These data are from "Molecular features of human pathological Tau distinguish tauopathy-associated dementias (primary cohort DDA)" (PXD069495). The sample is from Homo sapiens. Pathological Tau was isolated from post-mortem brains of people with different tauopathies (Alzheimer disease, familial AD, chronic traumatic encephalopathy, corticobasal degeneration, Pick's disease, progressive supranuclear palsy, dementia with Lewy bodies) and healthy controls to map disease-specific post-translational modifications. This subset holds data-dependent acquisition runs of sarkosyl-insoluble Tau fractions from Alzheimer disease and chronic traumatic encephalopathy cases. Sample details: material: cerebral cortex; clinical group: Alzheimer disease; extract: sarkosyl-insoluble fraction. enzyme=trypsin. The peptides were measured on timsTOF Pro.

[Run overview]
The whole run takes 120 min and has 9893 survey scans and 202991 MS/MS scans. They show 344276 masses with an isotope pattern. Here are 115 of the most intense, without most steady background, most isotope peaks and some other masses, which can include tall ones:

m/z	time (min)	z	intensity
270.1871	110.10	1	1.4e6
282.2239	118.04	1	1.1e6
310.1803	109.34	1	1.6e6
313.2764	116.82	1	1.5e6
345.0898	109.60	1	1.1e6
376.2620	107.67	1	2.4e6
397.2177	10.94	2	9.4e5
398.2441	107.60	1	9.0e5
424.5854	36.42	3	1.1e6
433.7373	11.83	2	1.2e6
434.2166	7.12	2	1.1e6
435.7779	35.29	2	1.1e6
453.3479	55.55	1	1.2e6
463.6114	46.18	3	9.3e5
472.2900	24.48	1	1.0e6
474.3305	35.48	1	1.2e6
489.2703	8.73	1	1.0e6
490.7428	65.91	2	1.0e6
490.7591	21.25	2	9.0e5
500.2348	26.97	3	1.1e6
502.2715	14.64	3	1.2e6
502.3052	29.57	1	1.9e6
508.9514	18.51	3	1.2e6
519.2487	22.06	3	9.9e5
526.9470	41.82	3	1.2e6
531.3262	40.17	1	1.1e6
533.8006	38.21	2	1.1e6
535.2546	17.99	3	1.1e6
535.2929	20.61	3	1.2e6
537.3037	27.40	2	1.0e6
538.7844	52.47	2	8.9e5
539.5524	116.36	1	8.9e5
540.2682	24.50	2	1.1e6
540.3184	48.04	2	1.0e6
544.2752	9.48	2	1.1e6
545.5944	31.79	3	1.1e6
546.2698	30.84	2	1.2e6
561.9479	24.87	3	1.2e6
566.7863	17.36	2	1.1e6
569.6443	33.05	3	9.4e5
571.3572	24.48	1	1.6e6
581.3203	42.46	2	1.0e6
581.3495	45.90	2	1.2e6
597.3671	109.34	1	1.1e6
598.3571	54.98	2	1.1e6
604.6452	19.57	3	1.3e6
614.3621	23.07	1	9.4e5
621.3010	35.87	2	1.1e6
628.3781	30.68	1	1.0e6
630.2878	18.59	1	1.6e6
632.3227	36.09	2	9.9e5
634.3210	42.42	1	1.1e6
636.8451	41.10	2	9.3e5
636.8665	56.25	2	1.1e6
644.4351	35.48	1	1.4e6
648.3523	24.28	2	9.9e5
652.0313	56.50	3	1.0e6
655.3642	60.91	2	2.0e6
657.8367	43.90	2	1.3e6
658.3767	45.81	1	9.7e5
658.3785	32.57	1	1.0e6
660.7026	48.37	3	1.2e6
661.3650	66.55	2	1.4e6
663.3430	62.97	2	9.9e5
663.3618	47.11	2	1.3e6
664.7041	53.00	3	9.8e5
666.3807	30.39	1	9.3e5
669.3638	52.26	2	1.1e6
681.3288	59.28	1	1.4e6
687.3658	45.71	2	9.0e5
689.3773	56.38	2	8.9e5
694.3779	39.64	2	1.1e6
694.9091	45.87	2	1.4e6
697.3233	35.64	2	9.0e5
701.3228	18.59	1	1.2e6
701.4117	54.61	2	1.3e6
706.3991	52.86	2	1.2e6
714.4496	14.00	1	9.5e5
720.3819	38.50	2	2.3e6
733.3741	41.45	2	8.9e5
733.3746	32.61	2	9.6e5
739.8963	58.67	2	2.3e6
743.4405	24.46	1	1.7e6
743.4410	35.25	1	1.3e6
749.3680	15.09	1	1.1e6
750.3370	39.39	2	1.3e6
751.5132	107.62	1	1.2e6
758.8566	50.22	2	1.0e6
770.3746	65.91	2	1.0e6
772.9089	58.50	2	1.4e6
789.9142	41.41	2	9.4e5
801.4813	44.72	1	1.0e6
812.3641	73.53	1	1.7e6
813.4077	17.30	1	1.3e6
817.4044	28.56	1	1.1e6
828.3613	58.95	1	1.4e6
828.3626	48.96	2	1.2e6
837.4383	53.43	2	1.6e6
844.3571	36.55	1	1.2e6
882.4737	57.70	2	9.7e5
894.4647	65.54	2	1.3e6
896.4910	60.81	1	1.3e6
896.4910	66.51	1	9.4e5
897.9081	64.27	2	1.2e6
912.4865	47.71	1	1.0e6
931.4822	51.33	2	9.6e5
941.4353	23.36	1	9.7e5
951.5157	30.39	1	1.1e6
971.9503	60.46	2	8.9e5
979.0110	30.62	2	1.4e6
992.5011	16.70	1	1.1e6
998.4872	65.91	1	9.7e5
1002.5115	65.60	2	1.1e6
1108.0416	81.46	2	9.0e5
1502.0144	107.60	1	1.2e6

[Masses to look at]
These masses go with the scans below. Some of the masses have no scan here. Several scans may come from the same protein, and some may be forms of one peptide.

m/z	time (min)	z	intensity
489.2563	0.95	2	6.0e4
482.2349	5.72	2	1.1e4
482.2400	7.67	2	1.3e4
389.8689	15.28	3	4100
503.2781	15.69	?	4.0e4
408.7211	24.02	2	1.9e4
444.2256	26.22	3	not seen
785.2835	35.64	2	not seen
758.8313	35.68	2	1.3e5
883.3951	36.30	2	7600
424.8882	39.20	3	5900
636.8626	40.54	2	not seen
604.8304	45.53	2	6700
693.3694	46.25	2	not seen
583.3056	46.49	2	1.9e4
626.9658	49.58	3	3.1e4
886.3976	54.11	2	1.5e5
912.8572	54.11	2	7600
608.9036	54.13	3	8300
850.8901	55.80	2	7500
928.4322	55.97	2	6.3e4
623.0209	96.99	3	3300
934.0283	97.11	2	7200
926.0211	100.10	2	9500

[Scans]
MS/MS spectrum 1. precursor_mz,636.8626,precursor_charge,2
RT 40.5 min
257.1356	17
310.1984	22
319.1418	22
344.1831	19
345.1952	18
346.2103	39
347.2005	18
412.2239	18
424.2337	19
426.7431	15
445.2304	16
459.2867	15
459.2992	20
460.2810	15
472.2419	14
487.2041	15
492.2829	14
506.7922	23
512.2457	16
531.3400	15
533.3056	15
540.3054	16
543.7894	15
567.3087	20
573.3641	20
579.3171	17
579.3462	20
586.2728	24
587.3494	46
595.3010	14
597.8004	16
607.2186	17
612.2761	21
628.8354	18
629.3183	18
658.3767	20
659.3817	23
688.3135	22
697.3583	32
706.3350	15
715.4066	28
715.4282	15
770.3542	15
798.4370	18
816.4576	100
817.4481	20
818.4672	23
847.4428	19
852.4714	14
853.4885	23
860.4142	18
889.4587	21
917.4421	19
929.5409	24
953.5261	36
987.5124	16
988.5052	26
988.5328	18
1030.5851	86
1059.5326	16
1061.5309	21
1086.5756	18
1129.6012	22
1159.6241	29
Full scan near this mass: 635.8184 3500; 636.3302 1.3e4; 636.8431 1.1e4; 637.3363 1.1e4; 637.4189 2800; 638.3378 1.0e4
Fragment assignments: 346.2103: y3 | 459.2867: y4 | 587.3494: y5 | 715.4066: y6 | 816.4576: y7 | 929.5409: y8 | 1030.5851: y9 | 1159.6241: y10 | 344.1831: b3 | 798.4370: y7-H2O | 506.7922: y9-H2O^2+ | 540.3054: b5-H2O | 445.2304: ETLT internal
Proposed sequence: IETLTQQLQAK, probability 99%

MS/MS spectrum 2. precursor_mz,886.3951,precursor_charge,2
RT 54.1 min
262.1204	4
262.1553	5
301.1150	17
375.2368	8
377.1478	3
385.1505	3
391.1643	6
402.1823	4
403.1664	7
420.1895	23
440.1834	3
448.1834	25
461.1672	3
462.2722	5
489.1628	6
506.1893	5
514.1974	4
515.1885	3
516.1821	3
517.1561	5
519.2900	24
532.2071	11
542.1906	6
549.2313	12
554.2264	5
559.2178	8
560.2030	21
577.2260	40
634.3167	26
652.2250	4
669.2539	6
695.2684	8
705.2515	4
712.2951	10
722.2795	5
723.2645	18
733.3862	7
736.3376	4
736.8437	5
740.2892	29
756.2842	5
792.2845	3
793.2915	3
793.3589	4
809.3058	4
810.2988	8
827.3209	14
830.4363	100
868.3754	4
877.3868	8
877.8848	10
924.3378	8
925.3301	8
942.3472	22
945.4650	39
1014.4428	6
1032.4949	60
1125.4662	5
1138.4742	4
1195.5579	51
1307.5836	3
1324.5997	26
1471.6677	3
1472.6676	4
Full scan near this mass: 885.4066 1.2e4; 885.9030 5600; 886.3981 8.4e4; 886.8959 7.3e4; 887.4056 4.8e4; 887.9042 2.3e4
Fragment assignments: 262.1553: y2 | 375.2368: y3 | 462.2722: y4 | 519.2900: y5 | 634.3167: y6 | 733.3862: y7 | 830.4363: y8 | 945.4650: y9 | 1032.4949: y10 | 1195.5579: y11 | 1324.5997: y12 | 1471.6677: y13 | 736.3376: y13^2+ | 793.3589: y14^2+ | 301.1150: b3 | 448.1834: b4 | 577.2260: b5 | 740.2892: b6 | 827.3209: b7 | 942.3472: b8 | 1138.4742: b10 | 1307.5836: y12-NH3 | 559.2178: b5-H2O | 560.2030: b5-NH3 | 722.2795: b6-H2O | 723.2645: b6-NH3 | 809.3058: b7-H2O | 810.2988: b7-NH3 | 924.3378: b8-H2O | 925.3301: b8-NH3 | 420.1895: a4 | 549.2313: a5 | 712.2951: a6 | 877.3868: p-H2O^2+ | 877.8848: p-NH3^2+ | 262.1204: NF internal | 377.1478: DNF internal | 391.1643: NFE internal | 440.1834: FEY internal | 506.1893: DNFE internal | 554.2264: NFEY internal | 736.8437: y13^2+ isotope | 1472.6676: y13 isotope
Proposed sequence: ADNFEYSDPVDGSISR, probability 99%

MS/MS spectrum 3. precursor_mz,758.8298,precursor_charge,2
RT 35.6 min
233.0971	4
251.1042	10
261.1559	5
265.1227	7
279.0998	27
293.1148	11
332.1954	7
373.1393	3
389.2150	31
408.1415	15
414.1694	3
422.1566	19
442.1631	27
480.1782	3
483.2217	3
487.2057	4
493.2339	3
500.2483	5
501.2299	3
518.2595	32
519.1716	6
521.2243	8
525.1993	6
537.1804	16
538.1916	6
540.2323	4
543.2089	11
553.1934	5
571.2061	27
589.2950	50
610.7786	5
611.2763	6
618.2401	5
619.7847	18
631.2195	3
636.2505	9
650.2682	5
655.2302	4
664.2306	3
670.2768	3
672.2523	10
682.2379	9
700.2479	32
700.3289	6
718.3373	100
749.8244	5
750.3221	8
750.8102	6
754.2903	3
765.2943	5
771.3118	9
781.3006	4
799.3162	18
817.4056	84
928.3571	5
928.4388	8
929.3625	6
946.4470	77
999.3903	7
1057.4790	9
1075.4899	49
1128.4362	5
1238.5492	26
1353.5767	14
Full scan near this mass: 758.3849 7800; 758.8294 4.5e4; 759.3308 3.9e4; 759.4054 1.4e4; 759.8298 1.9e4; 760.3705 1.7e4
Fragment assignments: 261.1559: y2 | 332.1954: y3 | 389.2150: y4 | 518.2595: y5 | 589.2950: y6 | 718.3373: y7 | 817.4056: y8 | 946.4470: y9 | 1075.4899: y10 | 1238.5492: y11 | 619.7847: y11^2+ | 1353.5767: y12 | 279.0998: b2 | 442.1631: b3 | 571.2061: b4 | 700.2479: b5 | 799.3162: b6 | 928.3571: b7 | 999.3903: b8 | 1128.4362: b9 | 500.2483: y5-H2O | 501.2299: y5-NH3 | 700.3289: y7-H2O | 928.4388: y9-H2O | 1057.4790: y10-H2O | 610.7786: y11-H2O^2+ | 611.2763: y11-NH3^2+ | 553.1934: b4-H2O | 682.2379: b5-H2O | 781.3006: b6-H2O | 251.1042: a2 | 414.1694: a3 | 543.2089: a4 | 672.2523: a5 | 749.8244: p-H2O^2+ | 750.3221: p-NH3^2+ | 293.1148: YE internal | 408.1415: DYE internal | 422.1566: YEE internal | 487.2057: EEVE internal | 521.2243: YEEV internal | 537.1804: DYEE internal
Proposed sequence: YDYEEVEAEGANK, probability 99%

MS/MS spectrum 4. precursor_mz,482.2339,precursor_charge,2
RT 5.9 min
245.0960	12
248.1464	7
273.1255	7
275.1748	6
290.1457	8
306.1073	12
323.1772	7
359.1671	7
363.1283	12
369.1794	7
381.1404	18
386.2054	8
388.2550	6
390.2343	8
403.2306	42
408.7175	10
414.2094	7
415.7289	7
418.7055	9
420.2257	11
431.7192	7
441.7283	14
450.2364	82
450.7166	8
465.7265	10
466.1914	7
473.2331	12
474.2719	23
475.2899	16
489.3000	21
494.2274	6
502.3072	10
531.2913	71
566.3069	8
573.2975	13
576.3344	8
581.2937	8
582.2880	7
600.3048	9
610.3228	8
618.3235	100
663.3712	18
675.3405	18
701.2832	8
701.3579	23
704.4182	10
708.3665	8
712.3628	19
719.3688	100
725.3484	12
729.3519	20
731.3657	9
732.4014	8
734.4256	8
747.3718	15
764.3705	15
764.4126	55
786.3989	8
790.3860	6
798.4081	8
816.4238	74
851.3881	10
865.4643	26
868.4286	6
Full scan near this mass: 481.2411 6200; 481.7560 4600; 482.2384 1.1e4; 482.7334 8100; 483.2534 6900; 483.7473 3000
Fragment assignments: 290.1457: y2 | 403.2306: y3 | 474.2719: y4 | 531.2913: y5 | 618.3235: y6 | 719.3688: y7 | 816.4238: y8 | 408.7175: y8^2+ | 245.0960: b2 | 386.2054: y3-NH3 | 600.3048: y6-H2O | 701.3579: y7-H2O | 798.4081: y8-H2O | 369.1794: b4-CH4SO | 610.3228: b7-CH4SO | 725.3484: b8-CH4SO | 450.2364: p-CH4SO^2+ | 473.2331: p-H2O^2+
Proposed sequence: M[+15.9949]PTSGALDR, probability 99%

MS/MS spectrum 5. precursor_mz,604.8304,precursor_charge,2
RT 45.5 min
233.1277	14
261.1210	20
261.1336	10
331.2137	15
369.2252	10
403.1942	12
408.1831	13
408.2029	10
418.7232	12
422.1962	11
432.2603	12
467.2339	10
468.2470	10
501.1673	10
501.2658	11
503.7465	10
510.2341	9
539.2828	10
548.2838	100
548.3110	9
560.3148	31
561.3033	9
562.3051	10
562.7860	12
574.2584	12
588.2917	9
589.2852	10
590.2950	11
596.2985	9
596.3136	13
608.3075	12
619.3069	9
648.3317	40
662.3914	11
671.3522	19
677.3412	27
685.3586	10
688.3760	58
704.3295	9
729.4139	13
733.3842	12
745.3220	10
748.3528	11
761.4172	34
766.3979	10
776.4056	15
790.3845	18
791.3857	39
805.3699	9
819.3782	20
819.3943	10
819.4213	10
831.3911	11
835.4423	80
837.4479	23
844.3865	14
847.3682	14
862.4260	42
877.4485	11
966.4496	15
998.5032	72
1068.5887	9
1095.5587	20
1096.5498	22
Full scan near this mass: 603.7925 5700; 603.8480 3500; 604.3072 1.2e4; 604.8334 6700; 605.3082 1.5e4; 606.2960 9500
Fragment assignments: 331.2137: y3 | 432.2603: y4 | 560.3148: y5 | 688.3760: y6 | 835.4423: y7 | 998.5032: y8 | 1095.5587: y9 | 548.2838: y9^2+ | 671.3522: y6-NH3 | 539.2828: y9-H2O^2+ | 596.3136: p-NH3^2+
Proposed sequence: IPYFQQTGVR, probability 99%

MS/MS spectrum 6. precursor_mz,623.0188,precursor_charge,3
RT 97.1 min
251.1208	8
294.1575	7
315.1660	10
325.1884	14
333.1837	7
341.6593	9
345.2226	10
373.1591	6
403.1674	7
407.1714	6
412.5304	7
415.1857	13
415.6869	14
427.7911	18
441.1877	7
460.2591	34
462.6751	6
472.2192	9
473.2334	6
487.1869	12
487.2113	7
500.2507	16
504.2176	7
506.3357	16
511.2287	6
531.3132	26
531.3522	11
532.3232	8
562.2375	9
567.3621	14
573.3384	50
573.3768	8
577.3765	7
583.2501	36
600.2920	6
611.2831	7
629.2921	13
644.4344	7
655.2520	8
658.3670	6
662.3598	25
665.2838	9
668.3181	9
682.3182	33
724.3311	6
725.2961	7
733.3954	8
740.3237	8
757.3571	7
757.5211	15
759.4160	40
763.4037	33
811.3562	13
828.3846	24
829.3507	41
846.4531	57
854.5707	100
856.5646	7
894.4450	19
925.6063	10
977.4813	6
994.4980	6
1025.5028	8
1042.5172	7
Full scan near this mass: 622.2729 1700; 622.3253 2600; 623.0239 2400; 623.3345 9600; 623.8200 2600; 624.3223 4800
Fragment assignments: 531.3522: y5 | 644.4344: y6 | 757.5211: y7 | 854.5707: y8 | 427.7911: y8^2+ | 925.6063: y9 | 583.2501: b5 | 682.3182: b6 | 829.3507: b7 | 325.1884: PQV internal
Proposed sequence: NQDPQVM[+15.9949]LAPLISIALK, probability 99%

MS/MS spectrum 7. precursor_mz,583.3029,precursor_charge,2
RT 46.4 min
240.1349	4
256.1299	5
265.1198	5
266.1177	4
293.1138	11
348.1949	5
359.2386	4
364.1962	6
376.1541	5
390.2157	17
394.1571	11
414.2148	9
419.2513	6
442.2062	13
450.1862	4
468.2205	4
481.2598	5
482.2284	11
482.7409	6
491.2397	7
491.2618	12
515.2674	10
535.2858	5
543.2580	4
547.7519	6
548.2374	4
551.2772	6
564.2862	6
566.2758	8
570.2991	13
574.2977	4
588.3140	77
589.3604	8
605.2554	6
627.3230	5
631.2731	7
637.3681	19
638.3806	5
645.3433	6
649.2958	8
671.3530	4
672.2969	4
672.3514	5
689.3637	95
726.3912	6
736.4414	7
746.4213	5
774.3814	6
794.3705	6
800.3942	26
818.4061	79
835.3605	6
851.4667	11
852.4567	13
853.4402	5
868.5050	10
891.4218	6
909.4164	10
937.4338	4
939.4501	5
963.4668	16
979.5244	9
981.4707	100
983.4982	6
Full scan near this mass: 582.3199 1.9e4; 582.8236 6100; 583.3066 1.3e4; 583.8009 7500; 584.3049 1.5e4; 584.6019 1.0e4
Fragment assignments: 390.2157: y3 | 491.2618: y4 | 588.3140: y5 | 689.3637: y6 | 818.4061: y7 | 981.4707: y8 | 491.2397: y8^2+ | 348.1949: b3 | 570.2991: y5-H2O | 671.3530: y6-H2O | 800.3942: y7-H2O | 963.4668: y8-H2O | 482.2284: y8-H2O^2+ | 574.2977: p-H2O^2+ | 256.1299: PTG internal | 265.1198: YE-CO internal | 293.1138: YE internal | 442.2062: PTGW internal
Proposed sequence: ALYETPTGWK, probability 99%

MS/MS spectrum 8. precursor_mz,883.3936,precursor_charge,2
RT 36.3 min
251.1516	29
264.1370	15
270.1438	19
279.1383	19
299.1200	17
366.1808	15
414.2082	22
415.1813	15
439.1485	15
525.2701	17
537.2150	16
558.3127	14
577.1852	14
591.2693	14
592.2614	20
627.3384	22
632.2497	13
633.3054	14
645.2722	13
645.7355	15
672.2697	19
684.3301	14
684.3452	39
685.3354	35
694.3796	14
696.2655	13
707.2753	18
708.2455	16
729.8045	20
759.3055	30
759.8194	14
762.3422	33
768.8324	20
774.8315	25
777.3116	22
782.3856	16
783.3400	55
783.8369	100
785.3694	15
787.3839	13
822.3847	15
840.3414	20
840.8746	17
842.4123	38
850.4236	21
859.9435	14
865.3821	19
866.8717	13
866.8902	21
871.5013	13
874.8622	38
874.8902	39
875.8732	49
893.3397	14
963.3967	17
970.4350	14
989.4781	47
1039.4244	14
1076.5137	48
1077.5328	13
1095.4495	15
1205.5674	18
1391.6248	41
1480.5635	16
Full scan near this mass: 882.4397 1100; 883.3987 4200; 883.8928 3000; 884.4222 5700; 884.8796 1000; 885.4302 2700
Fragment assignments: 684.3452: y6 | 842.4123: y8 | 989.4781: y9 | 1076.5137: y10 | 1205.5674: y11 | 1391.6248: y13 | 783.3400: y14^2+ | 777.3116: b7 | 774.8315: y14-NH3^2+ | 672.2697: b6-H2O | 759.3055: b7-H2O | 963.3967: b9-H2O | 874.8902: p-NH3^2+ | 366.1808: DHI internal | 783.8369: y14^2+ isotope
Proposed sequence: SLC[+71.0371]GEESFGTGSDHIR, probability 90%

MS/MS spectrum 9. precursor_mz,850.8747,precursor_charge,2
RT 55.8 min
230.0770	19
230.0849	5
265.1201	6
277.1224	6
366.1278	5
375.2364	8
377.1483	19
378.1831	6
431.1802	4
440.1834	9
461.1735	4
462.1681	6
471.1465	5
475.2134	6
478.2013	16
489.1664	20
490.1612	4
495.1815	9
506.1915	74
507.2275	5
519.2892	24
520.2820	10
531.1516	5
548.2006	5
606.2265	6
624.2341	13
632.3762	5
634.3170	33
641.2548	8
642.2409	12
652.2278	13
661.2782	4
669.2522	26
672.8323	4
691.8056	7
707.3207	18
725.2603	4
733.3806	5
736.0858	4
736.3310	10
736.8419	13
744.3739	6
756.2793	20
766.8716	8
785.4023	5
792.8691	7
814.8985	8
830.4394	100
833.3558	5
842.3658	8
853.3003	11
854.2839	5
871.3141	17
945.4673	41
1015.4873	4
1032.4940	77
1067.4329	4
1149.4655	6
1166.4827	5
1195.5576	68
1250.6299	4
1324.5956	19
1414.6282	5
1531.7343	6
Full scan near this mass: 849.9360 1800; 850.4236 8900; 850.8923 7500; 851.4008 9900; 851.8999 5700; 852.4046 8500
Against scan 2, this peptide measures about 71.04 Da lighter. Shared peaks include that scan's y6, y7, y8, y9, y10, y11, y12 and y13^2+. Shifted by that mass: that scan's b3 to 230.0770 (b2 here), b4 to 377.1483 (b3 here), b5 to 506.1915 (b4 here), b6 to 669.2522 (b5 here), b7 to 756.2793 (b6 here).
Fragment assignments: 375.2364: y3 | 519.2892: y5 | 634.3170: y6 | 733.3806: y7 | 830.4394: y8 | 945.4673: y9 | 1032.4940: y10 | 1195.5576: y11 | 1324.5956: y12 | 736.3310: y13^2+ | 230.0770: b2 | 377.1483: b3 | 506.1915: b4 | 669.2522: b5 | 756.2793: b6 | 871.3141: b7 | 1067.4329: b9 | 1015.4873: y10-NH3 | 489.1664: b4-NH3 | 652.2278: b5-NH3 | 853.3003: b7-H2O | 854.2839: b7-NH3 | 641.2548: a5 | 842.3658: p-NH3^2+ | 366.1278: YSD internal | 440.1834: FEY internal
Proposed sequence: DNFEYSDPVDGSISR, probability 99%

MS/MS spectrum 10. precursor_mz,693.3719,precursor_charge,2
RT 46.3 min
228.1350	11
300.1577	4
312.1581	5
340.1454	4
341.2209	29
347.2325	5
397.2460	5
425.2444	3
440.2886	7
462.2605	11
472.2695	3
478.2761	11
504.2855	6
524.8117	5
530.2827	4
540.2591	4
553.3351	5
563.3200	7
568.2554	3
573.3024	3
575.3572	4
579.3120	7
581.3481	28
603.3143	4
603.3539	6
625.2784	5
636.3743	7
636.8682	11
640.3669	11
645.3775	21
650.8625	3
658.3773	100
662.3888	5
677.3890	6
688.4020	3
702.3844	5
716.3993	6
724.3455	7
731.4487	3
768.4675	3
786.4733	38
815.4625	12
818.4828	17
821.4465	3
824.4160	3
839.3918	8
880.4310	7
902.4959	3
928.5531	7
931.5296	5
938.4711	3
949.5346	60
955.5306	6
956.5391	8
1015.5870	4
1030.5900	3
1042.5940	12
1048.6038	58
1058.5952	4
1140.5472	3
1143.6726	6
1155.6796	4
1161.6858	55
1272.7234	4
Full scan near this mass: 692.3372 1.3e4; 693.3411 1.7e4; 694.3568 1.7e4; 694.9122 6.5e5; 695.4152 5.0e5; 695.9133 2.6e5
Fragment assignments: 563.3200: y5 | 662.3888: y6 | 818.4828: y8 | 955.5306: y9 | 478.2761: y9^2+ | 579.3120: y11^2+ | 300.1577: b3 | 568.2554: b5 | 625.2784: b6 | 724.3455: b7 | 880.4310: b9 | 1140.5472: b11 | 540.2591: a5
Proposed sequence: IDAMHGVVGPYVK, probability 90%

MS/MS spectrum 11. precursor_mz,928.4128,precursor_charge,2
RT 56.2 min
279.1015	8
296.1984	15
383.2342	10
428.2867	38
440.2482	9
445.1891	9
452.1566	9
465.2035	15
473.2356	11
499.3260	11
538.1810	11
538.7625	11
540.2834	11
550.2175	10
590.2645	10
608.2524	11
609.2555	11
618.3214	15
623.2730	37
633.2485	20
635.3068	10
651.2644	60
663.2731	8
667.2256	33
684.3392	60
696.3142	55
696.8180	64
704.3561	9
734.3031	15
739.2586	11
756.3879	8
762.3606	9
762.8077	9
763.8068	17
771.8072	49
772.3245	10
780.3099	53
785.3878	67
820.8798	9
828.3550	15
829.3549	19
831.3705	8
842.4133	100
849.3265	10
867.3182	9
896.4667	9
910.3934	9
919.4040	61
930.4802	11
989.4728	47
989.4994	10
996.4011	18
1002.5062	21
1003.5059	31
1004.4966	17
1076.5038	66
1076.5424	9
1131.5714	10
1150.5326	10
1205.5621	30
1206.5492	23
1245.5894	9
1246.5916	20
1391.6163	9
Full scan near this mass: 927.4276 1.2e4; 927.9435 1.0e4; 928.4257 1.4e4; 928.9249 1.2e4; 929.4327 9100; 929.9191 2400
Relative to scan 8, this peptide measures about 90.04 Da heavier. Shared peaks include that scan's y6, y8, y9, y10, y11 and y13. Moved by the same mass, divided by the ion's charge: that scan's y14^2+ to 828.3550 (y15^2+ here).
Fragment assignments: 540.2834: y4 | 684.3392: y6 | 785.3878: y7 | 842.4133: y8 | 989.4728: y9 | 1076.5038: y10 | 538.7625: y10^2+ | 1205.5621: y11 | 1391.6163: y13 | 696.3142: y13^2+ | 771.8072: y14^2+ | 828.3550: y15^2+ | 465.2035: b4 | 651.2644: b6 | 780.3099: b7 | 762.8077: y14-H2O^2+ | 296.1984: b3-H2O | 633.2485: b6-H2O | 849.3265: b8-H2O | 996.4011: b9-H2O | 623.2730: a6 | 919.4040: p-H2O^2+ | 696.8180: y13^2+ isotope
Proposed sequence: LSLC[+47.9847]GEESFGTGSDHIR, probability 90%

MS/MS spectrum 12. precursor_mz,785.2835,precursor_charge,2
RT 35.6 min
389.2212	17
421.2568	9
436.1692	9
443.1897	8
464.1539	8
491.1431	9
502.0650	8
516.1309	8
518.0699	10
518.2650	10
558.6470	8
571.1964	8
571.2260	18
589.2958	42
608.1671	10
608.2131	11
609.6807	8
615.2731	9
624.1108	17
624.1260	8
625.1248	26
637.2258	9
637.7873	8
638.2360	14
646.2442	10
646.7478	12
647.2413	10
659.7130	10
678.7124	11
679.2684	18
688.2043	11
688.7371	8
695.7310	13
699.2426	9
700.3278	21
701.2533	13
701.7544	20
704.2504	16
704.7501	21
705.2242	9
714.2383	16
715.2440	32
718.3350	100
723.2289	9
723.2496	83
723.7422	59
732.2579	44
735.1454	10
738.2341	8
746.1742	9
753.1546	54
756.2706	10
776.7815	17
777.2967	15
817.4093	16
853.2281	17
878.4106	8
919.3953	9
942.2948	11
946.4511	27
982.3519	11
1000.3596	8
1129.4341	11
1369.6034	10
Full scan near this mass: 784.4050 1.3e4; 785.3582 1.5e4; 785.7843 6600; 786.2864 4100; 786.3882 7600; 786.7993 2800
Against scan 3, this peptide measures about 52.91 Da heavier. Shared peaks include that scan's y4, y5, y6, y7, y8 and y9. Moved by the same mass: scan 3's b4 to 624.1108, b5 to 753.1546.
Fragment assignments: 389.2212: y4 | 518.2650: y5 | 589.2958: y6 | 718.3350: y7 | 817.4093: y8 | 946.4511: y9 | 624.1108: b4 | 753.1546: b5 | 700.3278: y7-H2O | 735.1454: b5-H2O | 776.7815: p-NH3^2+
Proposed sequence: YDYEEVEAEGANK plus an iron(III) ion in place of three protons (+52.911 Da), site not determined, probability 90%

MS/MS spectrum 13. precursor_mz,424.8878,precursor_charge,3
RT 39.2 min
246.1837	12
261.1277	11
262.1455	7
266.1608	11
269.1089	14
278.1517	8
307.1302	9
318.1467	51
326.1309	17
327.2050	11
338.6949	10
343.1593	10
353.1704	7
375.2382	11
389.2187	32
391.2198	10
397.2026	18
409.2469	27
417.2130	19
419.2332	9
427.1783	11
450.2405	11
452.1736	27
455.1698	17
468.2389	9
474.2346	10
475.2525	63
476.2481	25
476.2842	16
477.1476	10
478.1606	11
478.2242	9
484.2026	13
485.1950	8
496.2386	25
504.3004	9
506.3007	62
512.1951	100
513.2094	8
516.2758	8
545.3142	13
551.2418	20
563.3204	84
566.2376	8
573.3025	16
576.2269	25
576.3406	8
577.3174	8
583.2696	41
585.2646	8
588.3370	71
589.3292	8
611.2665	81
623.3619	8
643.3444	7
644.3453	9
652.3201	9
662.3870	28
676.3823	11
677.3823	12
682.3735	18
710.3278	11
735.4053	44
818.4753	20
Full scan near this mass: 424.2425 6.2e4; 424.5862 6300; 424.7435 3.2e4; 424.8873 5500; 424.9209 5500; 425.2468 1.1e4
Compared with scan 10, the neutral mass is about 113.09 Da lighter. Recurring here: scan 10's y5, y6 and y8. Moved by the same mass: scan 10's b5 to 455.1698 (b4 here), b6 to 512.1951 (b5 here), b7 to 611.2665 (b6 here).
Fragment assignments: 246.1837: y2 | 409.2469: y3 | 506.3007: y4 | 563.3204: y5 | 662.3870: y6 | 818.4753: y8 | 455.1698: b4 | 512.1951: b5 | 611.2665: b6 | 710.3278: b7 | 427.1783: a4 | 484.2026: a5 | 583.2696: a6 | 318.1467: GPY internal | 326.1309: MHG internal | 417.2130: VGPY internal
Proposed sequence: DAMHGVVGPYVK, probability 99%

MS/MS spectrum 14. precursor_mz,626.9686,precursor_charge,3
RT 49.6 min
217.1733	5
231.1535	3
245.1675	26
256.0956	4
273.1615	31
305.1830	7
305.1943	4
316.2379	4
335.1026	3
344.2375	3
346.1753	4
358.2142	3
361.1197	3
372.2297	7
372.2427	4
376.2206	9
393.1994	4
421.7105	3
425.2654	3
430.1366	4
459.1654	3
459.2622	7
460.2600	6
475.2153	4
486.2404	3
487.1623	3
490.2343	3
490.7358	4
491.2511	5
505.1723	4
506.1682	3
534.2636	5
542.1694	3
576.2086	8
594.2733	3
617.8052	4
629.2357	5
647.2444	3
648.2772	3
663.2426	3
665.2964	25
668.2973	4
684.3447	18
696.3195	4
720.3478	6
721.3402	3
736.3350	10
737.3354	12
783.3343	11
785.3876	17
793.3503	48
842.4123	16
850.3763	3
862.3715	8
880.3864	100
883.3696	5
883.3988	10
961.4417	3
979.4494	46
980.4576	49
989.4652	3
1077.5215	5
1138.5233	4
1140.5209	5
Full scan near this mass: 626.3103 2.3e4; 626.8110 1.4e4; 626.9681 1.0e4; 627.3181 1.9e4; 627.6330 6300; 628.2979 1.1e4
Compared with scan 11, the neutral mass is about 23.07 Da heavier. The peaks in common include that scan's y6, y7, y8, y9 and y13^2+. Shifted by that mass, divided by the ion's charge: that scan's y14^2+ to 783.3343.
Fragment assignments: 425.2654: y3 | 684.3447: y6 | 785.3876: y7 | 393.1994: y7^2+ | 842.4123: y8 | 421.7105: y8^2+ | 989.4652: y9 | 696.3195: y13^2+ | 783.3343: y14^2+ | 883.3988: y16^2+ | 486.2404: y9-H2O^2+ | 594.2733: y11-H2O^2+
Proposed sequence: LSLC[+71.0371]GEESFGTGSDHIR, probability 99%

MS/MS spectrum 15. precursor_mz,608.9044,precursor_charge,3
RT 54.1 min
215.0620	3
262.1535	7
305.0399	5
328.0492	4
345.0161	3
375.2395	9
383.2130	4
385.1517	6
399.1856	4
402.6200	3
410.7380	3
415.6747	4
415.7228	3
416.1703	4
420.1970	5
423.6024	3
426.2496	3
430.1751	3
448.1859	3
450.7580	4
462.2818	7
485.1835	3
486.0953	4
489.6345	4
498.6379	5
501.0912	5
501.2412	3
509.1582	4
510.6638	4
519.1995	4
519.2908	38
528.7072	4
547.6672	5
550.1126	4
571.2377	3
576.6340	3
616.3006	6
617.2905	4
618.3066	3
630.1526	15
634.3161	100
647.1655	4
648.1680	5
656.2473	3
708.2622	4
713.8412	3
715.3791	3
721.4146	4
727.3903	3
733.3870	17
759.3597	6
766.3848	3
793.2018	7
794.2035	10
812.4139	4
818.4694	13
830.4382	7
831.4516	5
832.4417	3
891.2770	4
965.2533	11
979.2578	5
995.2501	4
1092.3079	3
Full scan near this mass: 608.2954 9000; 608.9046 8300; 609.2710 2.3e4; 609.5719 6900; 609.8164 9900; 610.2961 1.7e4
Relative to scan 2, the neutral mass is about 52.92 Da heavier. Recurring here: scan 2's b4, y2, y3, y5, y6, y7 and y8. Shifted by that mass: that scan's b6 to 793.2018, b8 to 995.2501.
Fragment assignments: 262.1535: y2 | 375.2395: y3 | 519.2908: y5 | 634.3161: y6 | 733.3870: y7 | 830.4382: y8 | 415.7228: y8^2+ | 448.1859: b4 | 793.2018: b6 | 995.2501: b8 | 1092.3079: b9 | 616.3006: y6-H2O | 617.2905: y6-NH3 | 715.3791: y7-H2O | 430.1751: b4-H2O | 399.1856: SDPV internal
Proposed sequence: ADNFEYSDPVDGSISR with an iron(III) ion in place of three protons (+52.911 Da); the site is not settled, probability 90%

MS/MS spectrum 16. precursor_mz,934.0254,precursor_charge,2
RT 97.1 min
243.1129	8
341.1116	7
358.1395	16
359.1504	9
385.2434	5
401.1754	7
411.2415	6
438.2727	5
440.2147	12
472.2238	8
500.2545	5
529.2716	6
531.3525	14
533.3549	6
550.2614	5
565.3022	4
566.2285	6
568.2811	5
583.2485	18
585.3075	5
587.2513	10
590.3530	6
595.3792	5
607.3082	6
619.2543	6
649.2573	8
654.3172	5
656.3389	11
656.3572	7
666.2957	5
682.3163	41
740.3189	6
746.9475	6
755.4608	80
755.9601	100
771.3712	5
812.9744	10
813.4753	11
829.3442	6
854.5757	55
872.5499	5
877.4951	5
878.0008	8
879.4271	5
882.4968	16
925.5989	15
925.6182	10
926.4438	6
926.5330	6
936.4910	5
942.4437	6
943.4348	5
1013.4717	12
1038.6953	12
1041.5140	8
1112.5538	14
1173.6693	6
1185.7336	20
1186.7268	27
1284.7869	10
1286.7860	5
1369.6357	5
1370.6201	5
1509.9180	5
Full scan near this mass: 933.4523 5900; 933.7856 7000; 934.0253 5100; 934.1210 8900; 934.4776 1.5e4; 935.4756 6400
Same neutral mass as scan 6, at another charge and at about the same time. Recurring here: scan 6's b5, b6, b7, y5, y8 and y9.
Fragment assignments: 531.3525: y5 | 854.5757: y8 | 925.5989: y9 | 1038.6953: y10 | 1185.7336: y11 | 1284.7869: y12 | 1509.9180: y14 | 755.4608: y14^2+ | 812.9744: y15^2+ | 243.1129: b2 | 358.1395: b3 | 583.2485: b5 | 682.3163: b6 | 829.3442: b7 | 942.4437: b8 | 1013.4717: b9 | 746.9475: y14-NH3^2+ | 341.1116: b3-NH3 | 566.2285: b5-NH3 | 385.2434: ISIA internal | 440.2147: DPQV internal | 472.2238: PQVM[+15.9949] internal | 585.3075: PQVM[+15.9949]L internal | 755.9601: y14^2+ isotope | 813.4753: y15^2+ isotope | 1186.7268: y11 isotope
Proposed sequence: NQDPQVM[+15.9949]LAPLISIALK, probability 99%

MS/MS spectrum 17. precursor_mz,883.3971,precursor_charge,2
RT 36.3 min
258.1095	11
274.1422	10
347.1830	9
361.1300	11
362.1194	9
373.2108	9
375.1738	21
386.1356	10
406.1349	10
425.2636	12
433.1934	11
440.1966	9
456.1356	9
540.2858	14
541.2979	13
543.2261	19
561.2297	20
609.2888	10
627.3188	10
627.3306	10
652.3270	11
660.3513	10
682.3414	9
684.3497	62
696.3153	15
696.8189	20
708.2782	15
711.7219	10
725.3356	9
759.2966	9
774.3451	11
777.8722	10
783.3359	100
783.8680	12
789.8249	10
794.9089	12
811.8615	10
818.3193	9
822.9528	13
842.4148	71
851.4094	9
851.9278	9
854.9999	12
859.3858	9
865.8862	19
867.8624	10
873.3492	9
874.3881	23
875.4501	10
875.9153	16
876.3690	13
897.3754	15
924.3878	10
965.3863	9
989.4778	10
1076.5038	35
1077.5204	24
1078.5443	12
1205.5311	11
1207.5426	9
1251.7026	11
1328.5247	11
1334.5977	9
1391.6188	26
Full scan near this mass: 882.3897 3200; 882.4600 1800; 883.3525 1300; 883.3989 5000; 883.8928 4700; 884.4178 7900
Same precursor as scan 8 and at about the same time. Recurring here: that scan's y6, y8, y9, y10, y13 and y14^2+.
Fragment assignments: 425.2636: y3 | 540.2858: y4 | 627.3188: y5 | 684.3497: y6 | 842.4148: y8 | 989.4778: y9 | 1076.5038: y10 | 1205.5311: y11 | 1334.5977: y12 | 1391.6188: y13 | 696.3153: y13^2+ | 783.3359: y14^2+ | 375.1738: b3 | 561.2297: b5 | 924.3878: b8 | 774.3451: y14-H2O^2+ | 543.2261: b5-H2O | 759.2966: b7-H2O | 874.3881: p-H2O^2+ | 696.8189: y13^2+ isotope
Proposed sequence: SLC[+71.0371]GEESFGTGSDHIR, probability 99%

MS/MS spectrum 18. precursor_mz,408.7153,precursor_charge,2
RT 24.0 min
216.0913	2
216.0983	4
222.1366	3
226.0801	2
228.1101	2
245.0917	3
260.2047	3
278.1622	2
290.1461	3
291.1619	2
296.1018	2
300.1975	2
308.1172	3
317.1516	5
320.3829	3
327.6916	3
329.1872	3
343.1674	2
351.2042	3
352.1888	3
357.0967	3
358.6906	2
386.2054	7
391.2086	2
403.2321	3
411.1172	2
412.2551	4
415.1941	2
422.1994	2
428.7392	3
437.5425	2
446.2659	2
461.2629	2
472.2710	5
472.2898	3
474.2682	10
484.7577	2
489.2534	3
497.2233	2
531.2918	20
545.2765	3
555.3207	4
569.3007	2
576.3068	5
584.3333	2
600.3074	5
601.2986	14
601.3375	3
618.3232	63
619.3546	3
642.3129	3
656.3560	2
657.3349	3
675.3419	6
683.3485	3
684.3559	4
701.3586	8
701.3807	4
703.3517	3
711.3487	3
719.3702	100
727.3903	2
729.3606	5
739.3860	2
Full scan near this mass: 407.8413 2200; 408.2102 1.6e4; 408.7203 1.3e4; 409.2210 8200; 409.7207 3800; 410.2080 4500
Against scan 4, the neutral mass is about 147.04 Da lighter. Shared peaks include that scan's y2, y3, y4, y5, y6 and y7.
Fragment assignments: 290.1461: y2 | 403.2321: y3 | 474.2682: y4 | 531.2918: y5 | 618.3232: y6 | 719.3702: y7 | 343.1674: b4 | 642.3129: b7 | 386.2054: y3-NH3 | 600.3074: y6-H2O | 601.2986: y6-NH3 | 701.3586: y7-H2O | 216.0983: SGA internal
Proposed sequence: PTSGALDR, probability 99%

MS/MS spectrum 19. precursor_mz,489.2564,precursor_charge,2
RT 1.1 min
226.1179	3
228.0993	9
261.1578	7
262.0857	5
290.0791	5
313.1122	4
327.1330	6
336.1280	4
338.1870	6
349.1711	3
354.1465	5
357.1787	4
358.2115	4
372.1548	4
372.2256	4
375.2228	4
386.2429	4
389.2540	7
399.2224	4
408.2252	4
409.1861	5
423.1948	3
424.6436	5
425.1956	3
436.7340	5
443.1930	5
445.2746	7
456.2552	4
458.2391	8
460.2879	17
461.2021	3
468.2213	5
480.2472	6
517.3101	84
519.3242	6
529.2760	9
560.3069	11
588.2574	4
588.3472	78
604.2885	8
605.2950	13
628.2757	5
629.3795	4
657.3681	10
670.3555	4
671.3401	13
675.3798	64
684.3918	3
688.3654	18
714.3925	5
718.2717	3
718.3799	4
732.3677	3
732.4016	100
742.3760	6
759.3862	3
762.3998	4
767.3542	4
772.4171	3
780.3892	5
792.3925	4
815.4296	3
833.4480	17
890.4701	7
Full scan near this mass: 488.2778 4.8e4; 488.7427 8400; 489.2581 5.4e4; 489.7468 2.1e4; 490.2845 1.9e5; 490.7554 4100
Fragment assignments: 389.2540: y3 | 460.2879: y4 | 517.3101: y5 | 588.3472: y6 | 675.3798: y7 | 732.4016: y8 | 833.4480: y9 | 890.4701: y10 | 461.2021: b6 | 372.2256: y3-NH3 | 657.3681: y7-H2O | 714.3925: y8-H2O | 408.2252: y9-H2O^2+ | 436.7340: y10-H2O^2+ | 228.0993: b3-H2O | 372.1548: b5-H2O | 443.1930: b6-H2O | 480.2472: p-H2O^2+
Proposed sequence: SGTGSAGATIR, probability 99%

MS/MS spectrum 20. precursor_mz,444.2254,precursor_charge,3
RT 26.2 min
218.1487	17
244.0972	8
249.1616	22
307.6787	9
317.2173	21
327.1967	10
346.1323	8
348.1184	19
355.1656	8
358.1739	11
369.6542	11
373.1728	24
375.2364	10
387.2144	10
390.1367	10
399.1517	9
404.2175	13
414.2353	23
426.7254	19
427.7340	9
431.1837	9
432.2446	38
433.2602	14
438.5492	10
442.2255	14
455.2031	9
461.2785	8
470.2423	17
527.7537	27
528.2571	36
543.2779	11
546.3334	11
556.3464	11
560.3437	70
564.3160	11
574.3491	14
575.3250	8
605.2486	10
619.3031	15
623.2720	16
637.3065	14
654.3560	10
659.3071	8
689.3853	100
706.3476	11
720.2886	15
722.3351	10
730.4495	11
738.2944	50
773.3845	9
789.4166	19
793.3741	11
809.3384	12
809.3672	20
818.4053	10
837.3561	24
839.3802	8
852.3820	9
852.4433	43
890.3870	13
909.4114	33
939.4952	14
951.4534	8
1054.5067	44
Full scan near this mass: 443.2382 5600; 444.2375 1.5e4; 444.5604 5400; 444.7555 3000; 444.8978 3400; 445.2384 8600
Fragment assignments: 218.1487: y2 | 317.2173: y3 | 432.2446: y4 | 560.3437: y5 | 689.3853: y6 | 852.4433: y7 | 426.7254: y7^2+ | 939.4952: y8 | 470.2423: y8^2+ | 1054.5067: y9 | 527.7537: y9^2+ | 414.2353: y4-H2O | 249.1616: a2 | 438.5492: p-NH3^3+ | 373.1728: EKD internal | 528.2571: y9^2+ isotope
Proposed sequence: YIDSYEKDVAK, probability 99%

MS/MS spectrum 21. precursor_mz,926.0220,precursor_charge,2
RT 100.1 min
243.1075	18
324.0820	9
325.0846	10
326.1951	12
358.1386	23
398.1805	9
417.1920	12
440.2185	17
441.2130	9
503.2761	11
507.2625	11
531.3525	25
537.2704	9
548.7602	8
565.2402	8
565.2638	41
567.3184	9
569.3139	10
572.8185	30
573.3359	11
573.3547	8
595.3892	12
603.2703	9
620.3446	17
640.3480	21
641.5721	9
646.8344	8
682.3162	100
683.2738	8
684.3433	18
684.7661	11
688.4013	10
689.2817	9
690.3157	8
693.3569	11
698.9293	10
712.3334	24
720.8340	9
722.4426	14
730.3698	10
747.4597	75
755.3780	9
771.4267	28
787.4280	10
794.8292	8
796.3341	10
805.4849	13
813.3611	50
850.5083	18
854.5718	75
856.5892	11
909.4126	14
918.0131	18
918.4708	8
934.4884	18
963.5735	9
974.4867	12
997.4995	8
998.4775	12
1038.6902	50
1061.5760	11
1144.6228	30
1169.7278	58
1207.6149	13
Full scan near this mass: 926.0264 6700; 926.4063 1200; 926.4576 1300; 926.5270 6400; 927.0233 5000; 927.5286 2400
Against scan 6, this peptide measures about 16.01 Da lighter. Recurring here: scan 6's b6, y5 and y8. Moved by the same mass: that scan's b7 to 813.3611.
Fragment assignments: 531.3525: y5 | 854.5718: y8 | 1038.6902: y10 | 1169.7278: y11 | 698.9293: y13^2+ | 747.4597: y14^2+ | 243.1075: b2 | 358.1386: b3 | 682.3162: b6 | 813.3611: b7 | 1207.6149: b11 | 565.2402: b5-H2O | 796.3341: b7-NH3 | 909.4126: b8-NH3 | 569.3139: PQVML internal | 640.3480: PQVMLA internal
Proposed sequence: NQDPQVMLAPLISIALK, probability 99%

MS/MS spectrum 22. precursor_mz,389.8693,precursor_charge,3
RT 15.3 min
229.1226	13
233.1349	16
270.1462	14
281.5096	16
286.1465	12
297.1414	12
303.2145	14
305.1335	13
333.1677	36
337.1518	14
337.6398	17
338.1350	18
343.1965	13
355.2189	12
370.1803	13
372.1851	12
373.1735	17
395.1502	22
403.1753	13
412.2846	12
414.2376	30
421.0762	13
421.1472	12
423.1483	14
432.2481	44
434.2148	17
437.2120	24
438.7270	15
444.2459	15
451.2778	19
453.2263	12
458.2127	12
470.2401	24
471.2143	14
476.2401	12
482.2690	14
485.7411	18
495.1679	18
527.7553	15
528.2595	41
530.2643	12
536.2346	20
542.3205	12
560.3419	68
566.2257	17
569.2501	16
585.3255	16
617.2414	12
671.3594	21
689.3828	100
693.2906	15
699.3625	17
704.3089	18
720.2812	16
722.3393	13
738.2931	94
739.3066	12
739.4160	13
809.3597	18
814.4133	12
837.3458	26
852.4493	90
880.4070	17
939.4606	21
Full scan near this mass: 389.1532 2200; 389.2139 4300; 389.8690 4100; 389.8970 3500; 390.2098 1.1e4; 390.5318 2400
Relative to scan 20, this peptide measures about 163.07 Da lighter. Recurring here: that scan's y4, y5, y6, y7, y8^2+ and y9^2+.
Fragment assignments: 432.2481: y4 | 560.3419: y5 | 689.3828: y6 | 852.4493: y7 | 939.4606: y8 | 470.2401: y8^2+ | 527.7553: y9^2+ | 229.1226: b2 | 414.2376: y4-H2O | 542.3205: y5-H2O | 671.3594: y6-H2O | 343.1965: KDV internal | 373.1735: EKD internal | 536.2346: YEKD internal
Proposed sequence: IDSYEKDVAK, probability 99%

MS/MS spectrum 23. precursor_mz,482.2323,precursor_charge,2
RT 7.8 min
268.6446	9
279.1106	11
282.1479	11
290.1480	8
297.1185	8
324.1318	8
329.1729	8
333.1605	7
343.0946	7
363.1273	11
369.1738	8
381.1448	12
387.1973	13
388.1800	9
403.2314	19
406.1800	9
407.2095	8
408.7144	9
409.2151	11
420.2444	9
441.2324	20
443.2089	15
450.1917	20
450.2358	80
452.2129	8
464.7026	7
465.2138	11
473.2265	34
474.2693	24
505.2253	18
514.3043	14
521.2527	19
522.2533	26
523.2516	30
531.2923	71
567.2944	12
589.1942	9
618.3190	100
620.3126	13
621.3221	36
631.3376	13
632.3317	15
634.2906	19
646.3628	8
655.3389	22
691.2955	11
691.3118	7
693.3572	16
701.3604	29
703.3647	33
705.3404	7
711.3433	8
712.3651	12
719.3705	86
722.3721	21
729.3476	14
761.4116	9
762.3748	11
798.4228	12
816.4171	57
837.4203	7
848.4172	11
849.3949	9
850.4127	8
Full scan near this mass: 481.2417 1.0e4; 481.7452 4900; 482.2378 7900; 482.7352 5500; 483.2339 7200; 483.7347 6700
The same precursor as scan 4, but 2 min later. The peaks in common include scan 4's y2, y3, y4, y5, y6, y7, y8 and y8^2+.
Fragment assignments: 290.1480: y2 | 403.2314: y3 | 474.2693: y4 | 531.2923: y5 | 618.3190: y6 | 719.3705: y7 | 816.4171: y8 | 408.7144: y8^2+ | 701.3604: y7-H2O | 798.4228: y8-H2O | 282.1479: b3-CH4SO | 450.2358: p-CH4SO^2+ | 473.2265: p-H2O^2+
Proposed sequence: M[+15.9949]PTSGALDR, probability 99%

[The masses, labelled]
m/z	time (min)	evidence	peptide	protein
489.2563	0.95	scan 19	SGTGSAGATIR	PGM1
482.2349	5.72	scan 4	M[+15.9949]PTSGALDR	PGM1
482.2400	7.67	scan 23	M[+15.9949]PTSGALDR	PGM1
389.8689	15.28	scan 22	IDSYEKDVAK	PGM1
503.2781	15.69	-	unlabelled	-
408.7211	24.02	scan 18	PTSGALDR	PGM1
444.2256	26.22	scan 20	YIDSYEKDVAK	PGM1
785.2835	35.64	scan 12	YDYEEVEAEGANK, carrying an iron(III) ion in place of three protons (+52.911 Da) at an undetermined site	PGM1
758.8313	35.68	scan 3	YDYEEVEAEGANK	PGM1
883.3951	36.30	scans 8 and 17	SLC[+71.0371]GEESFGTGSDHIR	PGM1
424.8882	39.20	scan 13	DAMHGVVGPYVK	PGM1
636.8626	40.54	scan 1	IETLTQQLQAK	PFDN2
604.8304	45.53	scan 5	IPYFQQTGVR	PGM1
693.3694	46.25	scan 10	IDAMHGVVGPYVK	PGM1
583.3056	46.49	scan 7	ALYETPTGWK	PGM1
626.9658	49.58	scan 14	LSLC[+71.0371]GEESFGTGSDHIR	PGM1
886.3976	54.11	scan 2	ADNFEYSDPVDGSISR	PGM1
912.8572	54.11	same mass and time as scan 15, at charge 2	ADNFEYSDPVDGSISR and an iron(III) ion in place of three protons (+52.911 Da), position not fixed by the fragments	PGM1
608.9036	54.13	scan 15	ADNFEYSDPVDGSISR with an iron(III) ion in place of three protons (+52.911 Da) (unlocalised)	PGM1
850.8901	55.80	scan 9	DNFEYSDPVDGSISR	PGM1
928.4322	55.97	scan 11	LSLC[+47.9847]GEESFGTGSDHIR	PGM1
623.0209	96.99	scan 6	NQDPQVM[+15.9949]LAPLISIALK	PGM1
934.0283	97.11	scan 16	NQDPQVM[+15.9949]LAPLISIALK	PGM1
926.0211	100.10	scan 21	NQDPQVMLAPLISIALK	PGM1

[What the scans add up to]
- Scans 2, 3, 4, 5, 6, 7, 8, 9, 10, 11, 12, 13, 14, 15, 16, 17, 18, 19, 20, 21, 22 and 23: 15 peptides of Phosphoglucomutase-1 (PGM1, P36871). These scans cover residues 222-234, 320-329, 335-343, 351-360, 371-387, 428-440, 471-486, 505-515, 517-527 and 529-545 of its 562 residues.